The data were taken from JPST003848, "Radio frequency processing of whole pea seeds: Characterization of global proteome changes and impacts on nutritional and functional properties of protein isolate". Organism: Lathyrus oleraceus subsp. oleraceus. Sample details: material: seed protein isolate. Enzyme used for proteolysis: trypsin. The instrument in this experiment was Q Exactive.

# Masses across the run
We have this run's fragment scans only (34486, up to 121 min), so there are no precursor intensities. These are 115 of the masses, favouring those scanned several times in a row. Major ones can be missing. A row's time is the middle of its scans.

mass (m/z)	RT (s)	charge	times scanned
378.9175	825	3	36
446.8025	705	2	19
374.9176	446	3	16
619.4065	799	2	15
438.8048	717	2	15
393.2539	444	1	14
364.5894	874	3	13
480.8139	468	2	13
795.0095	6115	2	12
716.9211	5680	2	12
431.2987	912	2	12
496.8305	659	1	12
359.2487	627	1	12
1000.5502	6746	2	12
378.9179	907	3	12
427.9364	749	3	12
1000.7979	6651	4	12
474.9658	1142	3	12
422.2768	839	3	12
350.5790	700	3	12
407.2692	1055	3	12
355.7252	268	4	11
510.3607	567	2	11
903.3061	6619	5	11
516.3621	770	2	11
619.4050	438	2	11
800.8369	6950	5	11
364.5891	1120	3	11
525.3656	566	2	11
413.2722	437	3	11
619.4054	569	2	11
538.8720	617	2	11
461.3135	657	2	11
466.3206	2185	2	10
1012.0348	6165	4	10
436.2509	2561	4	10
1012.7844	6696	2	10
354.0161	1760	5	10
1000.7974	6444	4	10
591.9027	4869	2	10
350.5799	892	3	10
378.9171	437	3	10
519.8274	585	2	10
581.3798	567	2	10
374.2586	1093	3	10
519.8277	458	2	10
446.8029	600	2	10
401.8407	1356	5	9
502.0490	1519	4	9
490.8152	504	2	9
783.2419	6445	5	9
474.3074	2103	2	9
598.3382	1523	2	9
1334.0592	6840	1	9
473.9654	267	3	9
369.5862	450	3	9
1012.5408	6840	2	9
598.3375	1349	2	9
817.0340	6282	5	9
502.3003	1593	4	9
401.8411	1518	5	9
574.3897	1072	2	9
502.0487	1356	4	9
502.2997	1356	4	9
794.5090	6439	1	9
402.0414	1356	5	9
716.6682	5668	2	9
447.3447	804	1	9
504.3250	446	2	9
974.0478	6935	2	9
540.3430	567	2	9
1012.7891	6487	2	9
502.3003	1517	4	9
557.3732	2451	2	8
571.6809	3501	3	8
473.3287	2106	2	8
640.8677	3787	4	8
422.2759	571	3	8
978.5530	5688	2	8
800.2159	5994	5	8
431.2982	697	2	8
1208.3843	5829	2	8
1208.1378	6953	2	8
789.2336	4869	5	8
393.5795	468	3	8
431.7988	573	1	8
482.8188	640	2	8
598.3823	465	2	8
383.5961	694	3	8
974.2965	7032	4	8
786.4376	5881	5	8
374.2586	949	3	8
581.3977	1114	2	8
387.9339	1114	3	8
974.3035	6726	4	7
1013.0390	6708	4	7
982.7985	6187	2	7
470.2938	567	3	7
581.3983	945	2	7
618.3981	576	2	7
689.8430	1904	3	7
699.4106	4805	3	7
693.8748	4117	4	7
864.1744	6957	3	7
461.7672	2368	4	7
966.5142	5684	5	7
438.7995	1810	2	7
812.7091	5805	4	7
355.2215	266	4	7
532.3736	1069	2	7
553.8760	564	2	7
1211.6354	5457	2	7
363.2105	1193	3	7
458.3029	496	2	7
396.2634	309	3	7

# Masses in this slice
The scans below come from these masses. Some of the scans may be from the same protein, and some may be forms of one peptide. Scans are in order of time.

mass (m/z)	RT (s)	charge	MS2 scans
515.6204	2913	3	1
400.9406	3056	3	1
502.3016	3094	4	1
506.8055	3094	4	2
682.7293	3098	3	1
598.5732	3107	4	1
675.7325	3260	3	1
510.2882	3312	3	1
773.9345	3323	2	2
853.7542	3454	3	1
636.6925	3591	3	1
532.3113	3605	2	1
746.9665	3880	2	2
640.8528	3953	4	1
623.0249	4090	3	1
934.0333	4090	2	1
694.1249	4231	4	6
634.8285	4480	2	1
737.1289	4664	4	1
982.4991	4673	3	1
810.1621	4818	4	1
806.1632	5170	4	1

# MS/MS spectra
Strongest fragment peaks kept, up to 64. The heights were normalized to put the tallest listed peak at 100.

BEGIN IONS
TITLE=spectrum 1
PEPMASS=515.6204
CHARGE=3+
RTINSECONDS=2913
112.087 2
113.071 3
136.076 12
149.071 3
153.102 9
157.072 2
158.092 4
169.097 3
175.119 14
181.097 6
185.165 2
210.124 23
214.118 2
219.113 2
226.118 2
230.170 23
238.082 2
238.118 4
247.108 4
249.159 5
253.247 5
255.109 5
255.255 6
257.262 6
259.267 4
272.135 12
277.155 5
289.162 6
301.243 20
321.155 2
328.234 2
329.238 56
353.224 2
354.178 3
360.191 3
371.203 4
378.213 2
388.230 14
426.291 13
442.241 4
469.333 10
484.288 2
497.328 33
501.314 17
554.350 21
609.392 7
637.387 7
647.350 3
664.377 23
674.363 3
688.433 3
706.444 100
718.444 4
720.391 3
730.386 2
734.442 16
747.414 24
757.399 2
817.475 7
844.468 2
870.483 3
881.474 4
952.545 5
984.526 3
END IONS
Fragment annotation:
- 175.119: y1 +R
- 289.162: y2 +N
- 388.230: y3 +V
- 501.314: y4 +L
- 664.377: y5 +Y
- 329.238: b1 +(tmt)-V
- 426.291: b2 +P
- 497.328: b3 +A
- 554.350: b4 +G
- 637.387: b5 +T(-h2o)
- 734.442: b6 +P
- 881.474: b7 +M(ox)
- 158.092: y1-NH3
- 272.135: y2-NH3
- 371.203: y3-NH3
- 484.288: y4-NH3
- 647.350: y5-NH3
- 747.414: y6-CH4SO
- 844.468: y7-CH4SO
- 984.526: y9-CH4SO
- 817.475: b7-CH4SO
- 301.243: a1
- 469.333: a3
- 609.392: a5
- 706.444: a6
- 153.102: int. T(-h2o)P-CO
- 169.097: int. PA
- 181.097: int. T(-h2o)P
- 214.118: int. VN
- 226.118: int. PAG
- 238.118: int. GT(-h2o)P
- 249.159: int. YL-CO
- 277.155: int. YL
- 112.087: immonium R-NH3
- 136.076: immonium Y
- 230.170: cleaved tag
Best match: (tmt)-VPAGT(-h2o)PM(ox)YLVNR, moderate, 80% / (tmt)-VPAGT(-h2o)P(ox)MYLVNR, very weak, 5%
The peaks do not settle the modification site.

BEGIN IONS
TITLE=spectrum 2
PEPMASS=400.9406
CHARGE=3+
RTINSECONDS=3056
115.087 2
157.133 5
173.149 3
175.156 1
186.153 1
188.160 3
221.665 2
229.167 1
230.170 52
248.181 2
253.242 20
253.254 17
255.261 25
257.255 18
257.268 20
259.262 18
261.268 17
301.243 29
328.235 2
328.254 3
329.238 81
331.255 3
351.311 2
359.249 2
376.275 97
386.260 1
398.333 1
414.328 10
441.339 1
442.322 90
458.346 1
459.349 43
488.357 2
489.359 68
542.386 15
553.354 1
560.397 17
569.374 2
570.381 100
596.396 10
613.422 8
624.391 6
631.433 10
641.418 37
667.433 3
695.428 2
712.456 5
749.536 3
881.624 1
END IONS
Fragment annotation:
- 376.275: y1 +K(tmt)
- 489.359: y2 +L
- 560.397: y3 +A
- 631.433: y4 +A
- 329.238: b1 +(tmt)-V
- 442.322: b2 +L
- 570.381: b3 +Q
- 641.418: b4 +A
- 712.456: b5 +A
- 359.249: y1-NH3
- 613.422: y4-H2O
- 553.354: b3-NH3
- 624.391: b4-NH3
- 695.428: b5-NH3
- 301.243: a1
- 414.328: a2
- 542.386: a3
- 230.170: cleaved tag
Best match: (tmt)-VLQAALK(tmt), very strong, 99%

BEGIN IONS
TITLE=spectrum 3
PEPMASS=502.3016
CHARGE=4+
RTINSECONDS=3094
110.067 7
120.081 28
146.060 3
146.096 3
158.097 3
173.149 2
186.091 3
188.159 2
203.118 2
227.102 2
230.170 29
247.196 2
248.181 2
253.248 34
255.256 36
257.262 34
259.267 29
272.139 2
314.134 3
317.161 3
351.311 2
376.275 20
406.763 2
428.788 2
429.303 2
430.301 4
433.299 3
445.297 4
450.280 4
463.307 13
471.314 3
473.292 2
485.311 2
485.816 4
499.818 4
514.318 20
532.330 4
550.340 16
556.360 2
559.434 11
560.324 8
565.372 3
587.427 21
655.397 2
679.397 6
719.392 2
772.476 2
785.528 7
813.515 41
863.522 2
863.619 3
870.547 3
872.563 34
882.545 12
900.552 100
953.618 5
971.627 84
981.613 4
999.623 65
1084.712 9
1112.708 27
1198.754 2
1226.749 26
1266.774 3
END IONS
Fragment annotation: -
Best match: no peptide assigned

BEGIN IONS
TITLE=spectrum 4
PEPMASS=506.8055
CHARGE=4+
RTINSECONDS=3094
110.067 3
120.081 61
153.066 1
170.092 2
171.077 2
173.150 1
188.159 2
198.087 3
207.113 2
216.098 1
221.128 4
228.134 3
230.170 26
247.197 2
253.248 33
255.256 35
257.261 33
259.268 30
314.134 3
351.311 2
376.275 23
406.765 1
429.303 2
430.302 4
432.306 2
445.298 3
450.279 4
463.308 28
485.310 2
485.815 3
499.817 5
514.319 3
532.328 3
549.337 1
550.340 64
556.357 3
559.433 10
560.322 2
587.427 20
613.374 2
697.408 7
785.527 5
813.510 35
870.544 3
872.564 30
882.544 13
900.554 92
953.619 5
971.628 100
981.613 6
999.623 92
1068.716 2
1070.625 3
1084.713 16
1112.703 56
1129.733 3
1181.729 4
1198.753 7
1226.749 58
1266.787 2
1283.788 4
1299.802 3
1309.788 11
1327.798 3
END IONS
Fragment annotation:
- 376.275: y1 +K(tmt)
- 463.308: y2 +S
- 550.340: y3 +S
- 697.408: y4 +F
- 587.427: b1 +(tmt)-K(tmt)
- 900.554: b4 +PES
- 999.623: b5 +V
- 1112.703: b6 +L
- 1226.749: b7 +N
- 1327.798: b8 +T
- 445.298: y2-H2O
- 532.328: y3-H2O
- 882.544: b4-H2O
- 981.613: b5-H2O
- 1309.788: b8-H2O
- 559.433: a1
- 785.527: a3
- 872.564: a4
- 971.628: a5
- 1084.713: a6
- 1198.753: a7
- 1299.802: a8
- 198.087: int. NT-H2O
- 216.098: int. NT
- 228.134: int. LN
- 314.134: int. PES
- 120.081: immonium F
- 230.170: cleaved tag
Best match: (tmt)-K(tmt)PESVLNTFSSK(tmt), very strong, 99%

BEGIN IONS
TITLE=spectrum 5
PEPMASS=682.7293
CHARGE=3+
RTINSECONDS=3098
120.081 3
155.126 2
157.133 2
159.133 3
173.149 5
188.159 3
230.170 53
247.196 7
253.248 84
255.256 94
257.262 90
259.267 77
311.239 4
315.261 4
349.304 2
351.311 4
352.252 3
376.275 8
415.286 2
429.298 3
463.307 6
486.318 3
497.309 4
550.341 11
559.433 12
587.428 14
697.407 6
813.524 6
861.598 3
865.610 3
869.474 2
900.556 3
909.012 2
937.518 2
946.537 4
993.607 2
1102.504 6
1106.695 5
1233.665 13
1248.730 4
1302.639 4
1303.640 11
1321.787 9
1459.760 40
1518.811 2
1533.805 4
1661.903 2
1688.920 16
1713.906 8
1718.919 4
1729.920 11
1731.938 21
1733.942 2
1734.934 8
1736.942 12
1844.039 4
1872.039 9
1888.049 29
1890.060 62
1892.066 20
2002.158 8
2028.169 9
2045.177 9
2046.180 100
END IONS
Fragment annotation: -
Best match: no confident match

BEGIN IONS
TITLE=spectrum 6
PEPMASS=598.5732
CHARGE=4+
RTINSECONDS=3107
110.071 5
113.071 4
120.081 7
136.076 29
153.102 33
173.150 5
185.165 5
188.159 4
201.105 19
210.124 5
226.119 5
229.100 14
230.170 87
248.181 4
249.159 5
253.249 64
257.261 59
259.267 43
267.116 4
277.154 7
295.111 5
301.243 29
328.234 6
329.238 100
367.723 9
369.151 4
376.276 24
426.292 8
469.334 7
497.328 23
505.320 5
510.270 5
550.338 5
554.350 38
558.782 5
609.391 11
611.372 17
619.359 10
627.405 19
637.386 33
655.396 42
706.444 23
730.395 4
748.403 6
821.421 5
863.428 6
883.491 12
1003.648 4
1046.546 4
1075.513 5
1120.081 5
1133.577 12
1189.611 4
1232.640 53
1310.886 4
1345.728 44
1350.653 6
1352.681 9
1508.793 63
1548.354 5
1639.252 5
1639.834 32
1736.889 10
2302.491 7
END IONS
Fragment annotation:
- 376.276: y1 +K(tmt)
- 505.320: y2 +E
- 619.359: y3 +N
- 748.403: y4 +E
- 863.428: y5 +D
- 510.270: y6++ +R
- 1133.577: y7 +N
- 1232.640: y8 +V
- 1345.728: y9 +L
- 1508.793: y10 +Y
- 1639.834: y11 +M
- 1736.889: y12 +P
- 329.238: b1 +(tmt)-V
- 426.292: b2 +P
- 497.328: b3 +A
- 554.350: b4 +G
- 655.396: b5 +T
- 883.491: b7 +PM
- 1046.546: b8 +Y
- 730.395: y4-H2O
- 558.782: y7-NH3++
- 637.386: b5-H2O
- 301.243: a1
- 469.334: a3
- 627.405: a5
- 201.105: int. PM-CO
- 226.119: int. PAG
- 229.100: int. PM
- 249.159: int. YL-CO
- 267.116: int. MY-CO
- 277.154: int. YL
- 295.111: int. MY
- 136.076: immonium Y
- 230.170: cleaved tag
Best match: (tmt)-VPAGTPMYLVNRDENEK(tmt), very strong, 99%

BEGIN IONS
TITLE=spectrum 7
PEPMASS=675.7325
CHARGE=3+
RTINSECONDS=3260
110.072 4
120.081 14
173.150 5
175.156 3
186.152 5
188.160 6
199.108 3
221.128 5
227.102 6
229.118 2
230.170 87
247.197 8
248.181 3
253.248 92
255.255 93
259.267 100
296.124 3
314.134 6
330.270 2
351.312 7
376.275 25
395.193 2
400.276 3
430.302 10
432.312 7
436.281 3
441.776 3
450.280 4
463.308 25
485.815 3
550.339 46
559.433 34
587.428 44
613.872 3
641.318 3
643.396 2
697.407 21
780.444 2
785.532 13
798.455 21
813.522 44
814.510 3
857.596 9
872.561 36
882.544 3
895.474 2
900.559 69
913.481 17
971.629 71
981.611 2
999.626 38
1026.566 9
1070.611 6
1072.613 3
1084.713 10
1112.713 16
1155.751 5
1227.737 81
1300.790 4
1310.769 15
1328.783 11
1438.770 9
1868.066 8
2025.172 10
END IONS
Against scan 4, this peptide measures about 0.98 Da heavier. The peaks in common include scan 4's b1, b4, b5, b6, y1, y2, y3 and y4. Shifted by that mass: that scan's b7 to 1227.737, b8 to 1328.783.
Fragment annotation:
- 376.275: y1 +K(tmt)
- 463.308: y2 +S
- 550.339: y3 +S
- 697.407: y4 +F
- 798.455: y5 +T
- 913.481: y6 +N(deam)
- 1026.566: y7 +L
- 1438.770: y11
- 587.428: b1 +(tmt)-K(tmt)
- 813.522: b3 +PE
- 900.559: b4 +S
- 999.626: b5 +V
- 1112.713: b6 +L
- 1227.737: b7 +N(deam)
- 1328.783: b8 +T
- 780.444: y5-H2O
- 895.474: y6-H2O
- 882.544: b4-H2O
- 441.776: b4-H2O++
- 981.611: b5-H2O
- 1310.769: b8-H2O
- 559.433: a1
- 785.532: a3
- 872.561: a4
- 971.629: a5
- 1084.713: a6
- 1300.790: a8
- 2025.172: precursor
- 199.108: int. PE-CO
- 227.102: int. PE
- 229.118: int. LN(deam)
- 296.124: int. PES-H2O
- 314.134: int. PES
- 641.318: int. PESVLN(deam)
- 120.081: immonium F
- 230.170: cleaved tag
Best match: (tmt)-K(tmt)PESVLN(deam)TFSSK(tmt), very strong, 99%

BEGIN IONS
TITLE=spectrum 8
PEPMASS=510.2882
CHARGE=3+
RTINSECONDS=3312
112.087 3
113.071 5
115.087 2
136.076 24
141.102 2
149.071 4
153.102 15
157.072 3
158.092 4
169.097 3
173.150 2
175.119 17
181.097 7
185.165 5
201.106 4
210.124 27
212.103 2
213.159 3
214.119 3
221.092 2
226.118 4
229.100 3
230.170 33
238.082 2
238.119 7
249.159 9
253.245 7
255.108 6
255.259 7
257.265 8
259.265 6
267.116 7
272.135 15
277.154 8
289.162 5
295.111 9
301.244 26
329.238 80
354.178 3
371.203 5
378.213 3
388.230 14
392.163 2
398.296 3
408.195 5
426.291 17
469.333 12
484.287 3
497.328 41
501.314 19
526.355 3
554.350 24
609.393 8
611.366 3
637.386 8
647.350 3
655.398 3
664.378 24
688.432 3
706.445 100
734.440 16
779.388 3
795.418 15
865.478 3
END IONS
Compared with scan 6, the neutral mass is about 862.42 Da lighter. Recurring here: scan 6's b1, b2, b3 and b4.
Fragment annotation:
- 175.119: y1 +R
- 289.162: y2 +N
- 388.230: y3 +V
- 501.314: y4 +L
- 664.378: y5 +Y
- 795.418: y6 +M
- 329.238: b1 +(tmt)-V
- 426.291: b2 +P
- 497.328: b3 +A
- 554.350: b4 +G
- 637.386: b5 +T(-h2o)
- 734.440: b6 +P
- 865.478: b7 +M
- 158.092: y1-NH3
- 272.135: y2-NH3
- 371.203: y3-NH3
- 484.287: y4-NH3
- 647.350: y5-NH3
- 301.244: a1
- 398.296: a2
- 469.333: a3
- 526.355: a4
- 609.393: a5
- 706.445: a6
- 141.102: int. PA-CO
- 153.102: int. T(-h2o)P-CO
- 169.097: int. PA
- 181.097: int. T(-h2o)P
- 185.165: int. LV-CO
- 201.106: int. PM-CO
- 212.103: int. AGT(-h2o)
- 213.159: int. LV
- 214.119: int. VN
- 226.118: int. PAG
- 229.100: int. PM
- 238.119: int. GT(-h2o)P
- 249.159: int. YL-CO
- 267.116: int. MY-CO
- 277.154: int. YL
- 295.111: int. MY
- 392.163: int. PMY
- 408.195: int. MYL
- 112.087: immonium R-NH3
- 136.076: immonium Y
- 230.170: cleaved tag
Best match: (tmt)-VPAGT(-h2o)PMYLVNR, moderate, 70%

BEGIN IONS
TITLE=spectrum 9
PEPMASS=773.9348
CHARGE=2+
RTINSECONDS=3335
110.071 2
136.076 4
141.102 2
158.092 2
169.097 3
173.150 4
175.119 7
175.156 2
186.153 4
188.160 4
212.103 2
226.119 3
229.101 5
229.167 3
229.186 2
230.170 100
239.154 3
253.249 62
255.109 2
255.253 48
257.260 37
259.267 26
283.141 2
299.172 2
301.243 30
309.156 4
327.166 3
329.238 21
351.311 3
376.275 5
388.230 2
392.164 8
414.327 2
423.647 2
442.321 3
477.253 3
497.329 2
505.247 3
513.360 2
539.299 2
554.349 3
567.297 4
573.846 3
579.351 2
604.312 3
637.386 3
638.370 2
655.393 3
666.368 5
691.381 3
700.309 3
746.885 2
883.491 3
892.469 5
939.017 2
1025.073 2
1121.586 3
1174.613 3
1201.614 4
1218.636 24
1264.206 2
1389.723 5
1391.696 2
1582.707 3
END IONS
Against scan 6, the neutral mass is about 844.41 Da lighter. The peaks in common include scan 6's b1, b3, b4, b5 and b7. Moved by the same mass: that scan's y8 to 388.230 (y3 here), y12 to 892.469 (y7 here).
Fragment annotation:
- 175.119: y1 +R
- 388.230: y3 +VN
- 892.469: y7
- 1121.586: y10 +AGT
- 1218.636: y11 +P
- 329.238: b1 +(tmt)-V
- 497.329: b3 +PA
- 554.349: b4 +G
- 655.393: b5 +T
- 883.491: b7 +PM
- 158.092: y1-NH3
- 637.386: b5-H2O
- 301.243: a1
- 226.119: int. PAG
- 327.166: int. PAGT
- 392.164: int. PMY
- 505.247: int. PMYL
- 604.312: int. PMYLV
- 136.076: immonium Y
- 230.170: cleaved tag
Best match: (tmt)-VPAGTPMYLVNR, very strong, 99%

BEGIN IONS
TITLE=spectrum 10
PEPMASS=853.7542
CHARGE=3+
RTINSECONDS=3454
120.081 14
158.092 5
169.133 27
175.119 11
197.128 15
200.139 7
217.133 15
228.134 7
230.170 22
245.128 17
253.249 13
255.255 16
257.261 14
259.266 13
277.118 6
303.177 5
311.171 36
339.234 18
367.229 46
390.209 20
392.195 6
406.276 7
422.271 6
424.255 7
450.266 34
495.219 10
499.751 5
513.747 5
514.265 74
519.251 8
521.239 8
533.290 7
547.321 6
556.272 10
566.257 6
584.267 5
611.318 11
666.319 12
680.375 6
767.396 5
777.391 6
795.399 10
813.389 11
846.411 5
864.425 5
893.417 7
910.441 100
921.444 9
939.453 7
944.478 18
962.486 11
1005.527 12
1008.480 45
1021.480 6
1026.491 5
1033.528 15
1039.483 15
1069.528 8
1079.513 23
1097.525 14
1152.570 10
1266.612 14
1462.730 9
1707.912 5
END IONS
Fragment annotation:
- 175.119: y1 +R
- 303.177: y3 +AG
- 390.209: y4 +S
- 519.251: y5 +E
- 666.319: y6 +F
- 813.389: y7 +F
- 910.441: y8 +P
- 1039.483: y9 +E
- 1152.570: y10 +L
- 1266.612: y11 +N
- 1462.730: y13 +PV
- 367.229: b1 +(tmt)-H
- 514.265: b2 +M(ox)
- 611.318: b3 +P
- 795.399: b5 +PS
- 939.453: b7 +SG
- 1026.491: b8 +S
- 513.747: b8++
- 1097.525: b9 +A
- 158.092: y1-NH3
- 893.417: y8-NH3
- 1021.480: y9-H2O
- 450.266: b2-CH4SO
- 547.321: b3-CH4SO
- 777.391: b5-H2O
- 864.425: b6-H2O
- 921.444: b7-H2O
- 962.486: b8-CH4SO
- 1008.480: b8-H2O
- 1033.528: b9-CH4SO
- 1079.513: b9-H2O
- 339.234: a1
- 1069.528: a9
- 169.133: int. PV-CO
- 197.128: int. PV
- 200.139: int. NL-CO
- 217.133: int. PF-CO
- 228.134: int. NL
- 245.128: int. PF
- 277.118: int. FE
- 311.171: int. PVN
- 392.195: int. PFF
- 424.255: int. PVNL
- 521.239: int. EPFF
- 120.081: immonium F
- 230.170: cleaved tag
Best match: (tmt)-HM(ox)PPSSGSAPVNLEPFFESAGR, strong, 95%

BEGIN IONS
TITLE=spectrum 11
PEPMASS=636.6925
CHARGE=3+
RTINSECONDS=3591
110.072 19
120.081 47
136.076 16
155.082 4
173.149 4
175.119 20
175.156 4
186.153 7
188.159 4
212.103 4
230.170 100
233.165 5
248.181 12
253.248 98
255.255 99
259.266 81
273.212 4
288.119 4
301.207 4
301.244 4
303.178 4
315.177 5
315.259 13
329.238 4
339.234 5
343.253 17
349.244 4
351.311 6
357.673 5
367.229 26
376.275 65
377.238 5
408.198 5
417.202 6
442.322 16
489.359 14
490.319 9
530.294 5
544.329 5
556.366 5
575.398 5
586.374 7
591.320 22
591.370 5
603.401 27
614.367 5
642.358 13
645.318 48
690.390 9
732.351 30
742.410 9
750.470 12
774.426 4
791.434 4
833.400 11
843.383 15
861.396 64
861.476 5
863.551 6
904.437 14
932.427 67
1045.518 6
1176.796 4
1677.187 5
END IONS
Fragment annotation:
- 376.275: y1 +K(tmt)
- 489.359: y2 +I
- 603.401: y3 +N
- 750.470: y4 +F
- 863.551: y5 +L
- 367.229: b1 +(tmt)-H
- 530.294: b2 +Y
- 645.318: b3 +D
- 732.351: b4 +S
- 861.396: b5 +E
- 932.427: b6 +A
- 1045.518: b7 +I
- 586.374: y3-NH3
- 357.673: b4-H2O++
- 843.383: b5-H2O
- 339.234: a1
- 833.400: a5
- 904.437: a6
- 288.119: int. SEA
- 110.072: immonium H
- 120.081: immonium F
- 136.076: immonium Y
- 230.170: cleaved tag
Best match: (tmt)-HYDSEAILFNIK(tmt), very strong, 99%

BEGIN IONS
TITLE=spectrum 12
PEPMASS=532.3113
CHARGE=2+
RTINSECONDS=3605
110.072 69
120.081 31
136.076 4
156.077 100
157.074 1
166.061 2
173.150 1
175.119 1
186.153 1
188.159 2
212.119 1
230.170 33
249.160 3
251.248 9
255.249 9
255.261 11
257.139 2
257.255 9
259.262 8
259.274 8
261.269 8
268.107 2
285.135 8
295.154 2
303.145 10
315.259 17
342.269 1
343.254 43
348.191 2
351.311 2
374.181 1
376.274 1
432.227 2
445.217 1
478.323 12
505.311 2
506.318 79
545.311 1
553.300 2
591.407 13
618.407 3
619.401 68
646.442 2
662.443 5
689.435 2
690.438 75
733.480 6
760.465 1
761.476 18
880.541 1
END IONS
Fragment annotation:
- 156.077: y1 +H
- 303.145: y2 +F
- 374.181: y3 +A
- 445.217: y4 +A
- 343.254: b1 +(tmt)-L
- 506.318: b2 +Y
- 619.401: b3 +I
- 690.438: b4 +A
- 761.476: b5 +A
- 285.135: y2-H2O
- 315.259: a1
- 478.323: a2
- 591.407: a3
- 662.443: a4
- 733.480: a5
- 348.191: int. YIA
- 110.072: immonium H
- 120.081: immonium F
- 136.076: immonium Y
- 230.170: cleaved tag
Best match: (tmt)-LYIAAFH, very strong, 98%

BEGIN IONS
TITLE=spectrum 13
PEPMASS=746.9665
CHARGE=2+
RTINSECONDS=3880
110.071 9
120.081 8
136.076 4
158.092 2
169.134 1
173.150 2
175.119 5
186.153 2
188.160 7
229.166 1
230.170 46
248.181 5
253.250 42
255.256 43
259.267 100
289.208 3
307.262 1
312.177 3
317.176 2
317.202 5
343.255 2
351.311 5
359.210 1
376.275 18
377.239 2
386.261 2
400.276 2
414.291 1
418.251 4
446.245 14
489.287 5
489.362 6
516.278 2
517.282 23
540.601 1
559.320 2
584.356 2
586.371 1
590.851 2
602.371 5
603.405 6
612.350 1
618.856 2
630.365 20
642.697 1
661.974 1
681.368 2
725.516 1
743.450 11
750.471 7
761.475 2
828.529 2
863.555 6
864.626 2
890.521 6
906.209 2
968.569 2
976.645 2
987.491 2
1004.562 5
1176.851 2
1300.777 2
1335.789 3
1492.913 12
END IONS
Relative to scan 11, this peptide measures about 415.14 Da lighter. Recurring here: that scan's y1, y2, y3, y4 and y5. Shifted by that mass: that scan's b6 to 517.282 (b3 here).
Fragment annotation:
- 376.275: y1 +K(tmt)
- 489.362: y2 +I
- 603.405: y3 +N
- 750.471: y4 +F
- 863.555: y5 +L
- 976.645: y6 +I
- 317.202: b1 +(tmt)-S
- 446.245: b2 +E
- 517.282: b3 +A
- 630.365: b4 +I
- 743.450: b5 +L
- 890.521: b6 +F
- 1004.562: b7 +N
- 586.371: y3-NH3
- 612.350: b4-H2O
- 289.208: a1
- 418.251: a2
- 489.287: a3
- 602.371: a4
- 1492.913: precursor
- 120.081: immonium F
- 230.170: cleaved tag
Best match: (tmt)-SEAILFNIK(tmt), very strong, 99%

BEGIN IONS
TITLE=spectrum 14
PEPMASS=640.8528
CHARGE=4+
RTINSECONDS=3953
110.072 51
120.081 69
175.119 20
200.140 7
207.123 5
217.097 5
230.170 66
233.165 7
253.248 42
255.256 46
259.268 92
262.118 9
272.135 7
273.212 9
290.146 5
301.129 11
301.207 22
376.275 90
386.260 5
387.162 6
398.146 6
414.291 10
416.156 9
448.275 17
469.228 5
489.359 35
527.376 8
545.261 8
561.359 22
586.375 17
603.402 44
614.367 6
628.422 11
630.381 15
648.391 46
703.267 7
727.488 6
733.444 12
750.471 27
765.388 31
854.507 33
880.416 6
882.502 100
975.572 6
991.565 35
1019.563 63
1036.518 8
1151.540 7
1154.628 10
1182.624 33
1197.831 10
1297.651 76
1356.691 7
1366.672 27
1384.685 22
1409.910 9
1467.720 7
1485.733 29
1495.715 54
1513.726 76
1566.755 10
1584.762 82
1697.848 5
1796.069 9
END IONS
Relative to scan 11, this peptide measures about 652.33 Da heavier. Recurring here: scan 11's y1, y2, y3 and y4. Shifted by that mass: that scan's b1 to 1019.563 (b7 here), b2 to 1182.624 (b8 here), b3 to 1297.651 (b9 here), b4 to 1384.685 (b10 here), b5 to 1513.726 (b11 here).
Fragment annotation:
- 376.275: y1 +K(tmt)
- 489.359: y2 +I
- 603.402: y3 +N
- 750.471: y4 +F
- 301.207: b1 +(tmt)-A
- 448.275: b2 +F
- 561.359: b3 +L
- 648.391: b4 +S
- 882.502: b6 +PH
- 1019.563: b7 +H
- 1182.624: b8 +Y
- 1297.651: b9 +D
- 1384.685: b10 +S
- 1513.726: b11 +E
- 1584.762: b12 +A
- 1697.848: b13 +I
- 1036.518: b16++ +LFN
- 586.375: y3-NH3
- 733.444: y4-NH3
- 630.381: b4-H2O
- 1366.672: b10-H2O
- 1495.715: b11-H2O
- 1566.755: b12-H2O
- 273.212: a1
- 854.507: a6
- 991.565: a7
- 1154.628: a8
- 1356.691: a10
- 1485.733: a11
- 262.118: int. FN
- 301.129: int. HY
- 416.156: int. HYD
- 110.072: immonium H
- 120.081: immonium F
- 230.170: cleaved tag
Best match: (tmt)-AFLSPHHYDSEAILFNIK(tmt), very strong, 99%

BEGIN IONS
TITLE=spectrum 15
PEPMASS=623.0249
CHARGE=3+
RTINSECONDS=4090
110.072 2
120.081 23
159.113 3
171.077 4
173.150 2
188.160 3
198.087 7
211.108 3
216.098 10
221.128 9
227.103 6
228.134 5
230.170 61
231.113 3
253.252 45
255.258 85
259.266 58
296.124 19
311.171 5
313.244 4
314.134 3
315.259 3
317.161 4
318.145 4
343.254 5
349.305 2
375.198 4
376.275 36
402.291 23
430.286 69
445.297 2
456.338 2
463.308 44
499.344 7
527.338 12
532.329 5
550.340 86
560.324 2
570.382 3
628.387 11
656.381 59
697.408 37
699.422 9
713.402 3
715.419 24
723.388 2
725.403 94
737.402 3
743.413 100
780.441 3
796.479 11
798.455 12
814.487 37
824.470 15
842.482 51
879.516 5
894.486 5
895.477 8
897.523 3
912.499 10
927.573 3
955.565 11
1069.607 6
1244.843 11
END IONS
Compared with scan 4, the neutral mass is about 157.14 Da lighter. The peaks in common include scan 4's y1, y2, y3 and y4. Moved by the same mass: scan 4's b1 to 430.286, b4 to 743.413, b5 to 842.482, b6 to 955.565, b7 to 1069.607.
Fragment annotation:
- 376.275: y1 +K(tmt)
- 463.308: y2 +S
- 550.340: y3 +S
- 697.408: y4 +F
- 798.455: y5 +T
- 912.499: y6 +N
- 430.286: b1 +(tmt)-K(lac)
- 527.338: b2 +P
- 656.381: b3 +E
- 743.413: b4 +S
- 842.482: b5 +V
- 955.565: b6 +L
- 1069.607: b7 +N
- 445.297: y2-H2O
- 532.329: y3-H2O
- 780.441: y5-H2O
- 894.486: y6-H2O
- 895.477: y6-NH3
- 725.403: b4-H2O
- 824.470: b5-H2O
- 402.291: a1
- 499.344: a2
- 628.387: a3
- 715.419: a4
- 814.487: a5
- 927.573: a6
- 198.087: int. NT-H2O
- 216.098: int. NT
- 227.103: int. PE
- 228.134: int. LN
- 296.124: int. PES-H2O
- 314.134: int. PES
- 120.081: immonium F
- 230.170: cleaved tag
Best match: (tmt)-K(lac)PESVLNTFSSK(tmt), moderate, 75%

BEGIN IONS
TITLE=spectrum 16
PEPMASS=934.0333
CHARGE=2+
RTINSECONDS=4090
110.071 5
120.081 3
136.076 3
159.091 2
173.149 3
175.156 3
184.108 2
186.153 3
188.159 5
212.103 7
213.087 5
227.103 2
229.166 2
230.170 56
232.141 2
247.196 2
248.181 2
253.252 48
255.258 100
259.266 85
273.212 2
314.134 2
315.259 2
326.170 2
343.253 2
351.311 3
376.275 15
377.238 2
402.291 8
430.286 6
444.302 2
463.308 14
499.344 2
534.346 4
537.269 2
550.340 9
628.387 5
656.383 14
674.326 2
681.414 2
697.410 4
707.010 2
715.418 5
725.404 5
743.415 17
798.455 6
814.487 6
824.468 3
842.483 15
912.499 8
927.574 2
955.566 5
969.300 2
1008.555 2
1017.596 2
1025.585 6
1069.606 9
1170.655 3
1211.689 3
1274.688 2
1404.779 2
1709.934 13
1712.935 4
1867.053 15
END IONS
Against scan 4, this peptide measures about 157.14 Da lighter. Recurring here: scan 4's y1, y2, y3 and y4. Shifted by that mass: scan 4's b1 to 430.286, b4 to 743.415, b5 to 842.483, b6 to 955.566, b7 to 1069.606.
Fragment annotation:
- 376.275: y1 +K(tmt)
- 463.308: y2 +S
- 550.340: y3 +S
- 697.410: y4 +F
- 798.455: y5 +T
- 912.499: y6 +N
- 1025.585: y7 +L
- 1211.689: y9 +SV
- 430.286: b1 +(tmt)-K(lac)
- 656.383: b3 +PE
- 743.415: b4 +S
- 842.483: b5 +V
- 955.566: b6 +L
- 1069.606: b7 +N
- 1170.655: b8 +T
- 1008.555: y7-NH3
- 725.404: b4-H2O
- 824.468: b5-H2O
- 402.291: a1
- 499.344: a2
- 628.387: a3
- 715.418: a4
- 814.487: a5
- 927.574: a6
- 1867.053: precursor
- 314.134: int. PES
- 120.081: immonium F
- 230.170: cleaved tag
Best match: (tmt)-K(lac)PESVLNTFSSK(tmt), moderate, 75%

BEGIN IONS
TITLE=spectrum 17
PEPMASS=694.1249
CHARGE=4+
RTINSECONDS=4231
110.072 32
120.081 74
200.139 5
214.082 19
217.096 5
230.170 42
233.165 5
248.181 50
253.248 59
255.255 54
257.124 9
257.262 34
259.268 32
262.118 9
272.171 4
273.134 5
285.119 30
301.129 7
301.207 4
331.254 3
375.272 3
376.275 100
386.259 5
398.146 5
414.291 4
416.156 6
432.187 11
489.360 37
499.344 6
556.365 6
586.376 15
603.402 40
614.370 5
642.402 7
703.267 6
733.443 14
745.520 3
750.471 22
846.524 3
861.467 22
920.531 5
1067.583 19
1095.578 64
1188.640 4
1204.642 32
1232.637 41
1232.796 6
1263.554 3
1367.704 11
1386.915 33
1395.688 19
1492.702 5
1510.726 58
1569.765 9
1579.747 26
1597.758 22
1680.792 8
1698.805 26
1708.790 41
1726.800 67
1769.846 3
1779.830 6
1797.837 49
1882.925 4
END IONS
Compared with scan 14, this peptide measures about 213.09 Da heavier. Shared peaks include scan 14's b1, y1, y2, y3 and y4. Moved by the same mass: scan 14's b4 to 861.467 (b6 here), b6 to 1095.578 (b8 here), b7 to 1232.637 (b9 here), b8 to 1395.688 (b10 here), b9 to 1510.726 (b11 here).
Fragment annotation:
- 376.275: y1 +K(tmt)
- 489.360: y2 +I
- 603.402: y3 +N
- 750.471: y4 +F
- 301.207: b1 +(tmt)-A
- 861.467: b6
- 1095.578: b8 +PH
- 1232.637: b9 +H
- 1395.688: b10 +Y
- 1510.726: b11 +D
- 1597.758: b12 +S
- 1726.800: b13 +E
- 1797.837: b14 +A
- 586.376: y3-NH3
- 733.443: y4-NH3
- 846.524: y5-NH3
- 1579.747: b12-H2O
- 1708.790: b13-H2O
- 1779.830: b14-H2O
- 1067.583: a8
- 1204.642: a9
- 1367.704: a10
- 1569.765: a12
- 1698.805: a13
- 1769.846: a14
- 262.118: int. FN
- 273.134: int. HY-CO
- 301.129: int. HY
- 416.156: int. HYD
- 110.072: immonium H
- 120.081: immonium F
- 230.170: cleaved tag
Best match: (tmt)-ANAFLS(fo)PHHYDSEAILFNIK(tmt), moderate, 80%

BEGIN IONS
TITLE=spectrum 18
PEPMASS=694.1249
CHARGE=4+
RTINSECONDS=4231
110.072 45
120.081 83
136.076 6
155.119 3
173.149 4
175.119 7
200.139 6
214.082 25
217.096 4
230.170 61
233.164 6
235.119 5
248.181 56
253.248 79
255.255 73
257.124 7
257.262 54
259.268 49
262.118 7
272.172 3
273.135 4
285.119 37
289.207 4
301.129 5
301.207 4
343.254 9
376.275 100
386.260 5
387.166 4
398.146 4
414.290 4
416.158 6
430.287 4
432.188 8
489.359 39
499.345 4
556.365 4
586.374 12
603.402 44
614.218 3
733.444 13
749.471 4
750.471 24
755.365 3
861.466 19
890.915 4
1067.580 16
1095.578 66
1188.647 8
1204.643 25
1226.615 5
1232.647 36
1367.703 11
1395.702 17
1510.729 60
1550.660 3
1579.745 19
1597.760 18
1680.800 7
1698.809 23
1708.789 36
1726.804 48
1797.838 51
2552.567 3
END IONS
Against scan 14, this peptide measures about 213.09 Da heavier. The peaks in common include scan 14's b1, y1, y2, y3 and y4. Moved by the same mass: scan 14's b4 to 861.466 (b6 here), b6 to 1095.578 (b8 here), b7 to 1232.647 (b9 here), b8 to 1395.702 (b10 here), b9 to 1510.729 (b11 here).
Fragment annotation:
- 376.275: y1 +K(tmt)
- 489.359: y2 +I
- 603.402: y3 +N
- 750.471: y4 +F
- 301.207: b1 +(tmt)-A
- 861.466: b6
- 1095.578: b8 +PH
- 1232.647: b9 +H
- 1395.702: b10 +Y
- 1510.729: b11 +D
- 1597.760: b12 +S
- 1726.804: b13 +E
- 1797.838: b14 +A
- 586.374: y3-NH3
- 733.444: y4-NH3
- 1579.745: b12-H2O
- 1708.789: b13-H2O
- 890.915: b14-NH3++
- 1067.580: a8
- 1204.643: a9
- 1367.703: a10
- 1698.809: a13
- 235.119: int. PH
- 262.118: int. FN
- 273.135: int. HY-CO
- 301.129: int. HY
- 416.158: int. HYD
- 110.072: immonium H
- 120.081: immonium F
- 136.076: immonium Y
- 230.170: cleaved tag
Best match: (tmt)-ANAFLS(fo)PHHYDSEAILFNIK(tmt), moderate, 80%

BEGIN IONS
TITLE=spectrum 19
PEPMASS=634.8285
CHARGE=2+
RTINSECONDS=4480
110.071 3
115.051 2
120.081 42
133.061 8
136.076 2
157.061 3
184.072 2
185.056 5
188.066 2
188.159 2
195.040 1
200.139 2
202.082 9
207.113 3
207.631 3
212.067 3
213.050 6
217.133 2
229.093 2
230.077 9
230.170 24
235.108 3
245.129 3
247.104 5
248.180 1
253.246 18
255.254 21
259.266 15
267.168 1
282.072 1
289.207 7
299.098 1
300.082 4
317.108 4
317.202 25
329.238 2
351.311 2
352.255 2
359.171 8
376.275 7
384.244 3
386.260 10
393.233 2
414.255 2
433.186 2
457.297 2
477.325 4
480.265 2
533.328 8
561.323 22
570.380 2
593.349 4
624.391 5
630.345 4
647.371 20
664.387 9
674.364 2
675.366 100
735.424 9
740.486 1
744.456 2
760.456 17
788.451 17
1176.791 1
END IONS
Fragment annotation:
- 133.061: y1 +N
- 247.104: y2 +N
- 317.202: b1 +(tmt)-S
- 414.255: b2 +P
- 561.323: b3 +F
- 675.366: b4 +N
- 788.451: b5 +I
- 115.051: y1-H2O
- 229.093: y2-H2O
- 230.077: y2-NH3
- 317.108: y3-NH3
- 289.207: a1
- 386.260: a2
- 533.328: a3
- 647.371: a4
- 760.456: a5
- 184.072: int. SN-H2O
- 202.082: int. SN
- 207.113: int. FS-CO
- 217.133: int. PF-CO
- 235.108: int. FS
- 245.129: int. PF
- 359.171: int. PFN
- 120.081: immonium F
- 230.170: cleaved tag
Best match: (tmt)-SPFNIFSNN, very strong, 99%

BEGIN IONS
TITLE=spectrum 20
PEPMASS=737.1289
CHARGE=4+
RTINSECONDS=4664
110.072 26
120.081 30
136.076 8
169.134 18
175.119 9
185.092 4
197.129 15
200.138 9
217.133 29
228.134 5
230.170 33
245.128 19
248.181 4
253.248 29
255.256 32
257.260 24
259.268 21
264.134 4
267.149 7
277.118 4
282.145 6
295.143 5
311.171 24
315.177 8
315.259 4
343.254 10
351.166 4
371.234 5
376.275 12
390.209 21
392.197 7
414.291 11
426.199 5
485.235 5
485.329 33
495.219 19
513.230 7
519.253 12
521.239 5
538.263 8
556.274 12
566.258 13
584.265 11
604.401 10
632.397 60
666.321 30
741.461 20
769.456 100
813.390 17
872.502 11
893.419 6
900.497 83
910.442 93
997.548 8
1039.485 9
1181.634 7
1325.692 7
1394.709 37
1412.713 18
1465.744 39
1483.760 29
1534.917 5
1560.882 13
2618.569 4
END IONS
Relative to scan 10, the neutral mass is about 386.25 Da heavier. Recurring here: scan 10's y1, y4, y5, y6, y7, y8 and y9. Moved by the same mass: scan 10's b2 to 900.497 (b6 here), b3 to 997.548 (b7 here), b5 to 1181.634 (b9 here), b7 to 1325.692 (b11 here), b8 to 1412.713 (b12 here).
Fragment annotation:
- 175.119: y1 +R
- 390.209: y4 +SAG
- 519.253: y5 +E
- 666.321: y6 +F
- 813.390: y7 +F
- 910.442: y8 +P
- 1039.485: y9 +E
- 343.254: b1 +(tmt)-I
- 414.291: b2 +A
- 485.329: b3 +A
- 632.397: b4 +F
- 769.456: b5 +H
- 900.497: b6 +M
- 997.548: b7 +P
- 1181.634: b9 +PS
- 1325.692: b11 +SG
- 1412.713: b12 +S
- 1483.760: b13 +A
- 893.419: y8-NH3
- 1394.709: b12-H2O
- 1465.744: b13-H2O
- 315.259: a1
- 604.401: a4
- 741.461: a5
- 872.502: a6
- 169.134: int. PV-CO
- 185.092: int. PS
- 197.129: int. PV
- 200.138: int. NL-CO
- 217.133: int. PF-CO
- 228.134: int. NL
- 245.128: int. PF
- 264.134: int. PPS-H2O
- 267.149: int. FF-CO
- 277.118: int. FE
- 282.145: int. PPS
- 295.143: int. FF
- 311.171: int. PVN
- 392.197: int. PFF
- 426.199: int. PPSSG
- 513.230: int. FHMP
- 521.239: int. EPFF
- 110.072: immonium H
- 120.081: immonium F
- 230.170: cleaved tag
Best match: (tmt)-IAAFHMPPSSGSAPVNLEPFFESAGR, very strong, 99%

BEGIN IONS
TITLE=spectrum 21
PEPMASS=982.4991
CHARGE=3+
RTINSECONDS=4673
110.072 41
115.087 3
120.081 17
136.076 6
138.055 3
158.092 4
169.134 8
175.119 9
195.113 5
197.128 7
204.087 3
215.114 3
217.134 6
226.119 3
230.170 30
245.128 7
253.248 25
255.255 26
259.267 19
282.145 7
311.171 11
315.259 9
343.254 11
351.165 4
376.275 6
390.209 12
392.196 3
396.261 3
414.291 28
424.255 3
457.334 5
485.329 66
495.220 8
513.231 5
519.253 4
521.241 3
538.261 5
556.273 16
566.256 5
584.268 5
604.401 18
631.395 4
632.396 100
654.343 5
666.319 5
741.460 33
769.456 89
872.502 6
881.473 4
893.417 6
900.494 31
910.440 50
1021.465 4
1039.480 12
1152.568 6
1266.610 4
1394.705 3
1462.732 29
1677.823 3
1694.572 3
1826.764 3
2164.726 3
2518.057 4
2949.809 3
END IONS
The same neutral mass as scan 20, at another charge and at about the same time. Recurring here: scan 20's b5, b6, y1, y4, y5, y6, y8 and y9.
Fragment annotation:
- 175.119: y1 +R
- 390.209: y4 +SAG
- 519.253: y5 +E
- 666.319: y6 +F
- 910.440: y8 +PF
- 1039.480: y9 +E
- 1152.568: y10 +L
- 1266.610: y11 +N
- 1462.732: y13 +PV
- 1677.823: y16 +GSA
- 343.254: b1 +(tmt)-I
- 414.291: b2 +A
- 485.329: b3 +A
- 632.396: b4 +F
- 769.456: b5 +H
- 900.494: b6 +M
- 158.092: y1-NH3
- 215.114: y2-NH3
- 893.417: y8-NH3
- 1021.465: y9-H2O
- 654.343: b11-H2O++
- 1394.705: b12-H2O
- 315.259: a1
- 457.334: a3
- 604.401: a4
- 741.460: a5
- 872.502: a6
- 169.134: int. PV-CO
- 195.113: int. PP
- 197.128: int. PV
- 217.134: int. PF-CO
- 245.128: int. PF
- 282.145: int. PPS
- 311.171: int. PVN
- 392.196: int. PFF
- 424.255: int. PVNL
- 513.231: int. FHMP
- 521.241: int. EPFF
- 110.072: immonium H
- 120.081: immonium F
- 230.170: cleaved tag
Best match: (tmt)-IAAFHMPPSSGSAPVNLEPFFESAGR, very strong, 99%

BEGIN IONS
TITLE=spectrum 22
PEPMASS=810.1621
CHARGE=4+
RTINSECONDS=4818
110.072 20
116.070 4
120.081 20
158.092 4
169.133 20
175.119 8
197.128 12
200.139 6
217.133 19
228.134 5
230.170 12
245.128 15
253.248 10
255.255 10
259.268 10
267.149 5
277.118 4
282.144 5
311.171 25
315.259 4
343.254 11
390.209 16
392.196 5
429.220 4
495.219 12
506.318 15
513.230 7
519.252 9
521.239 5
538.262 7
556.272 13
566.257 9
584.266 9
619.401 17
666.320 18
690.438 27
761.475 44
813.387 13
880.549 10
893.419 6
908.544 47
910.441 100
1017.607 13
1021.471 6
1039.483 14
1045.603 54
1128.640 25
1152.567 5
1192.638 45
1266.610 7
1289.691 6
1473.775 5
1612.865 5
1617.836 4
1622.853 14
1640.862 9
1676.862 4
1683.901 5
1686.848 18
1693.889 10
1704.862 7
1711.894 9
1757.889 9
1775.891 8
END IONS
Relative to scan 10, this peptide measures about 678.38 Da heavier. The peaks in common include that scan's y4, y5, y6, y7, y8, y9, y10 and y11. Moved by the same mass: that scan's b1 to 1045.603 (b7 here), b2 to 1192.638 (b8 here), b3 to 1289.691 (b9 here), b5 to 1473.775 (b11 here), b7 to 1617.836 (b13 here).
Fragment annotation:
- 175.119: y1 +R
- 390.209: y4 +SAG
- 519.252: y5 +E
- 666.320: y6 +F
- 813.387: y7 +F
- 910.441: y8 +P
- 1039.483: y9 +E
- 1152.567: y10 +L
- 1266.610: y11 +N
- 343.254: b1 +(tmt)-L
- 506.318: b2 +Y
- 619.401: b3 +I
- 690.438: b4 +A
- 761.475: b5 +A
- 908.544: b6 +F
- 1045.603: b7 +H
- 1192.638: b8 +M(ox)
- 1289.691: b9 +P
- 1473.775: b11 +PS
- 1617.836: b13 +SG
- 1704.862: b14 +S
- 1775.891: b15 +A
- 158.092: y1-NH3
- 893.419: y8-NH3
- 1021.471: y9-H2O
- 1128.640: b8-CH4SO
- 1640.862: b14-CH4SO
- 1686.848: b14-H2O
- 1711.894: b15-CH4SO
- 1757.889: b15-H2O
- 315.259: a1
- 880.549: a6
- 1017.607: a7
- 1676.862: a14
- 169.133: int. PV-CO
- 197.128: int. PV
- 200.139: int. NL-CO
- 217.133: int. PF-CO
- 228.134: int. NL
- 245.128: int. PF
- 277.118: int. FE
- 282.144: int. PPS
- 311.171: int. PVN
- 392.196: int. PFF
- 513.230: int. PPSSGS
- 521.239: int. EPFF
- 110.072: immonium H
- 120.081: immonium F
- 230.170: cleaved tag
Best match: (tmt)-LYIAAFHM(ox)PPSSGSAPVNLEPFFESAGR, very strong, 99%

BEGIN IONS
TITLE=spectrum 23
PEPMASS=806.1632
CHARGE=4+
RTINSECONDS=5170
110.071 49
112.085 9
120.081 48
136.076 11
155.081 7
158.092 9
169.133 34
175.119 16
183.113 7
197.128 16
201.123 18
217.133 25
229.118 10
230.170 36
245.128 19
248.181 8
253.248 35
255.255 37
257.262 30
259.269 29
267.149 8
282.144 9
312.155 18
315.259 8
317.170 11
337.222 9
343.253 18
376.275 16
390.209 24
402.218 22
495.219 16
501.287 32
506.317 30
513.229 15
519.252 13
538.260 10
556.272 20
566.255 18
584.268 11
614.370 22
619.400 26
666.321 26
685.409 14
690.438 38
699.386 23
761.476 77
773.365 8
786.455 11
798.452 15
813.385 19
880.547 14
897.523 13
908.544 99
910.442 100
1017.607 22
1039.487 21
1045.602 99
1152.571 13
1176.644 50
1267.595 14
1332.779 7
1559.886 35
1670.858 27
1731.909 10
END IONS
Relative to scan 22, the neutral mass is about 16.00 Da lighter. Shared peaks include scan 22's y1, y4, y5, y6, y7, y8, y9 and y10. Shifted by that mass: scan 22's b8 to 1176.644.
Fragment annotation:
- 175.119: y1 +R
- 390.209: y4 +SAG
- 519.252: y5 +E
- 666.321: y6 +F
- 813.385: y7 +F
- 910.442: y8 +P
- 1039.487: y9 +E
- 1152.571: y10 +L
- 343.253: b1 +(tmt)-L
- 506.317: b2 +Y
- 619.400: b3 +I
- 690.438: b4 +A
- 761.476: b5 +A
- 908.544: b6 +F
- 1045.602: b7 +H
- 1176.644: b8 +M
- 158.092: y1-NH3
- 1670.858: b14-H2O
- 315.259: a1
- 880.547: a6
- 1017.607: a7
- 169.133: int. PV-CO
- 197.128: int. PV
- 217.133: int. PF-CO
- 245.128: int. PF
- 282.144: int. PPS
- 513.229: int. FHMP
- 110.071: immonium H
- 120.081: immonium F
- 136.076: immonium Y
- 230.170: cleaved tag
Best match: (tmt)-LYIAAFHMPPSSGSAPVNLEPFFESAGR, very strong, 99%

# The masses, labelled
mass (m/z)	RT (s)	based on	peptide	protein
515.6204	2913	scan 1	(tmt)-VPAGT(-h2o)PM(ox)YLVNR (site uncertain)	p54
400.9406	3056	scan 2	(tmt)-VLQAALK(tmt)	p54
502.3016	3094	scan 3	unassigned	-
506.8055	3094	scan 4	(tmt)-K(tmt)PESVLNTFSSK(tmt)	p54
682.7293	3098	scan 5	unassigned	-
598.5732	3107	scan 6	(tmt)-VPAGTPMYLVNRDENEK(tmt)	p54
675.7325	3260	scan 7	(tmt)-K(tmt)PESVLN(deam)TFSSK(tmt)	p54
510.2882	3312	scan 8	(tmt)-VPAGT(-h2o)PMYLVNR (uncertain)	p54, if the peptide is right
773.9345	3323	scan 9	(tmt)-VPAGTPMYLVNR	p54
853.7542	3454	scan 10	(tmt)-HM(ox)PPSSGSAPVNLEPFFESAGR	p54
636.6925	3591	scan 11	(tmt)-HYDSEAILFNIK(tmt)	p54
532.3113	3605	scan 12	(tmt)-LYIAAFH	p54
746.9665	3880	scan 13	(tmt)-SEAILFNIK(tmt)	p54
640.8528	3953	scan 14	(tmt)-AFLSPHHYDSEAILFNIK(tmt)	p54
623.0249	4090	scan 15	(tmt)-K(lac)PESVLNTFSSK(tmt) (uncertain)	p54, if the peptide is right
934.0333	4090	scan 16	(tmt)-K(lac)PESVLNTFSSK(tmt) (uncertain)	p54, if the peptide is right
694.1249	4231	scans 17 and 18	(tmt)-ANAFLS(fo)PHHYDSEAILFNIK(tmt) (uncertain)	p54, if the peptide is right
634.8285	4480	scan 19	(tmt)-SPFNIFSNN	p54
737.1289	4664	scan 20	(tmt)-IAAFHMPPSSGSAPVNLEPFFESAGR	p54
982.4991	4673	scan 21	(tmt)-IAAFHMPPSSGSAPVNLEPFFESAGR	p54
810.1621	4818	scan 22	(tmt)-LYIAAFHM(ox)PPSSGSAPVNLEPFFESAGR	p54
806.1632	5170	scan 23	(tmt)-LYIAAFHMPPSSGSAPVNLEPFFESAGR	p54

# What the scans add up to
- Scans 1, 2, 4, 6, 7, 9, 10, 11, 12, 13, 14, 19, 20, 21, 22 and 23: 12 peptides of p54 protein (p54, O49927). These scans cover residues 139-156, 182-245 and 289-297 of its 483 residues. Scans 8, 15, 16, 17 and 18 may belong here too.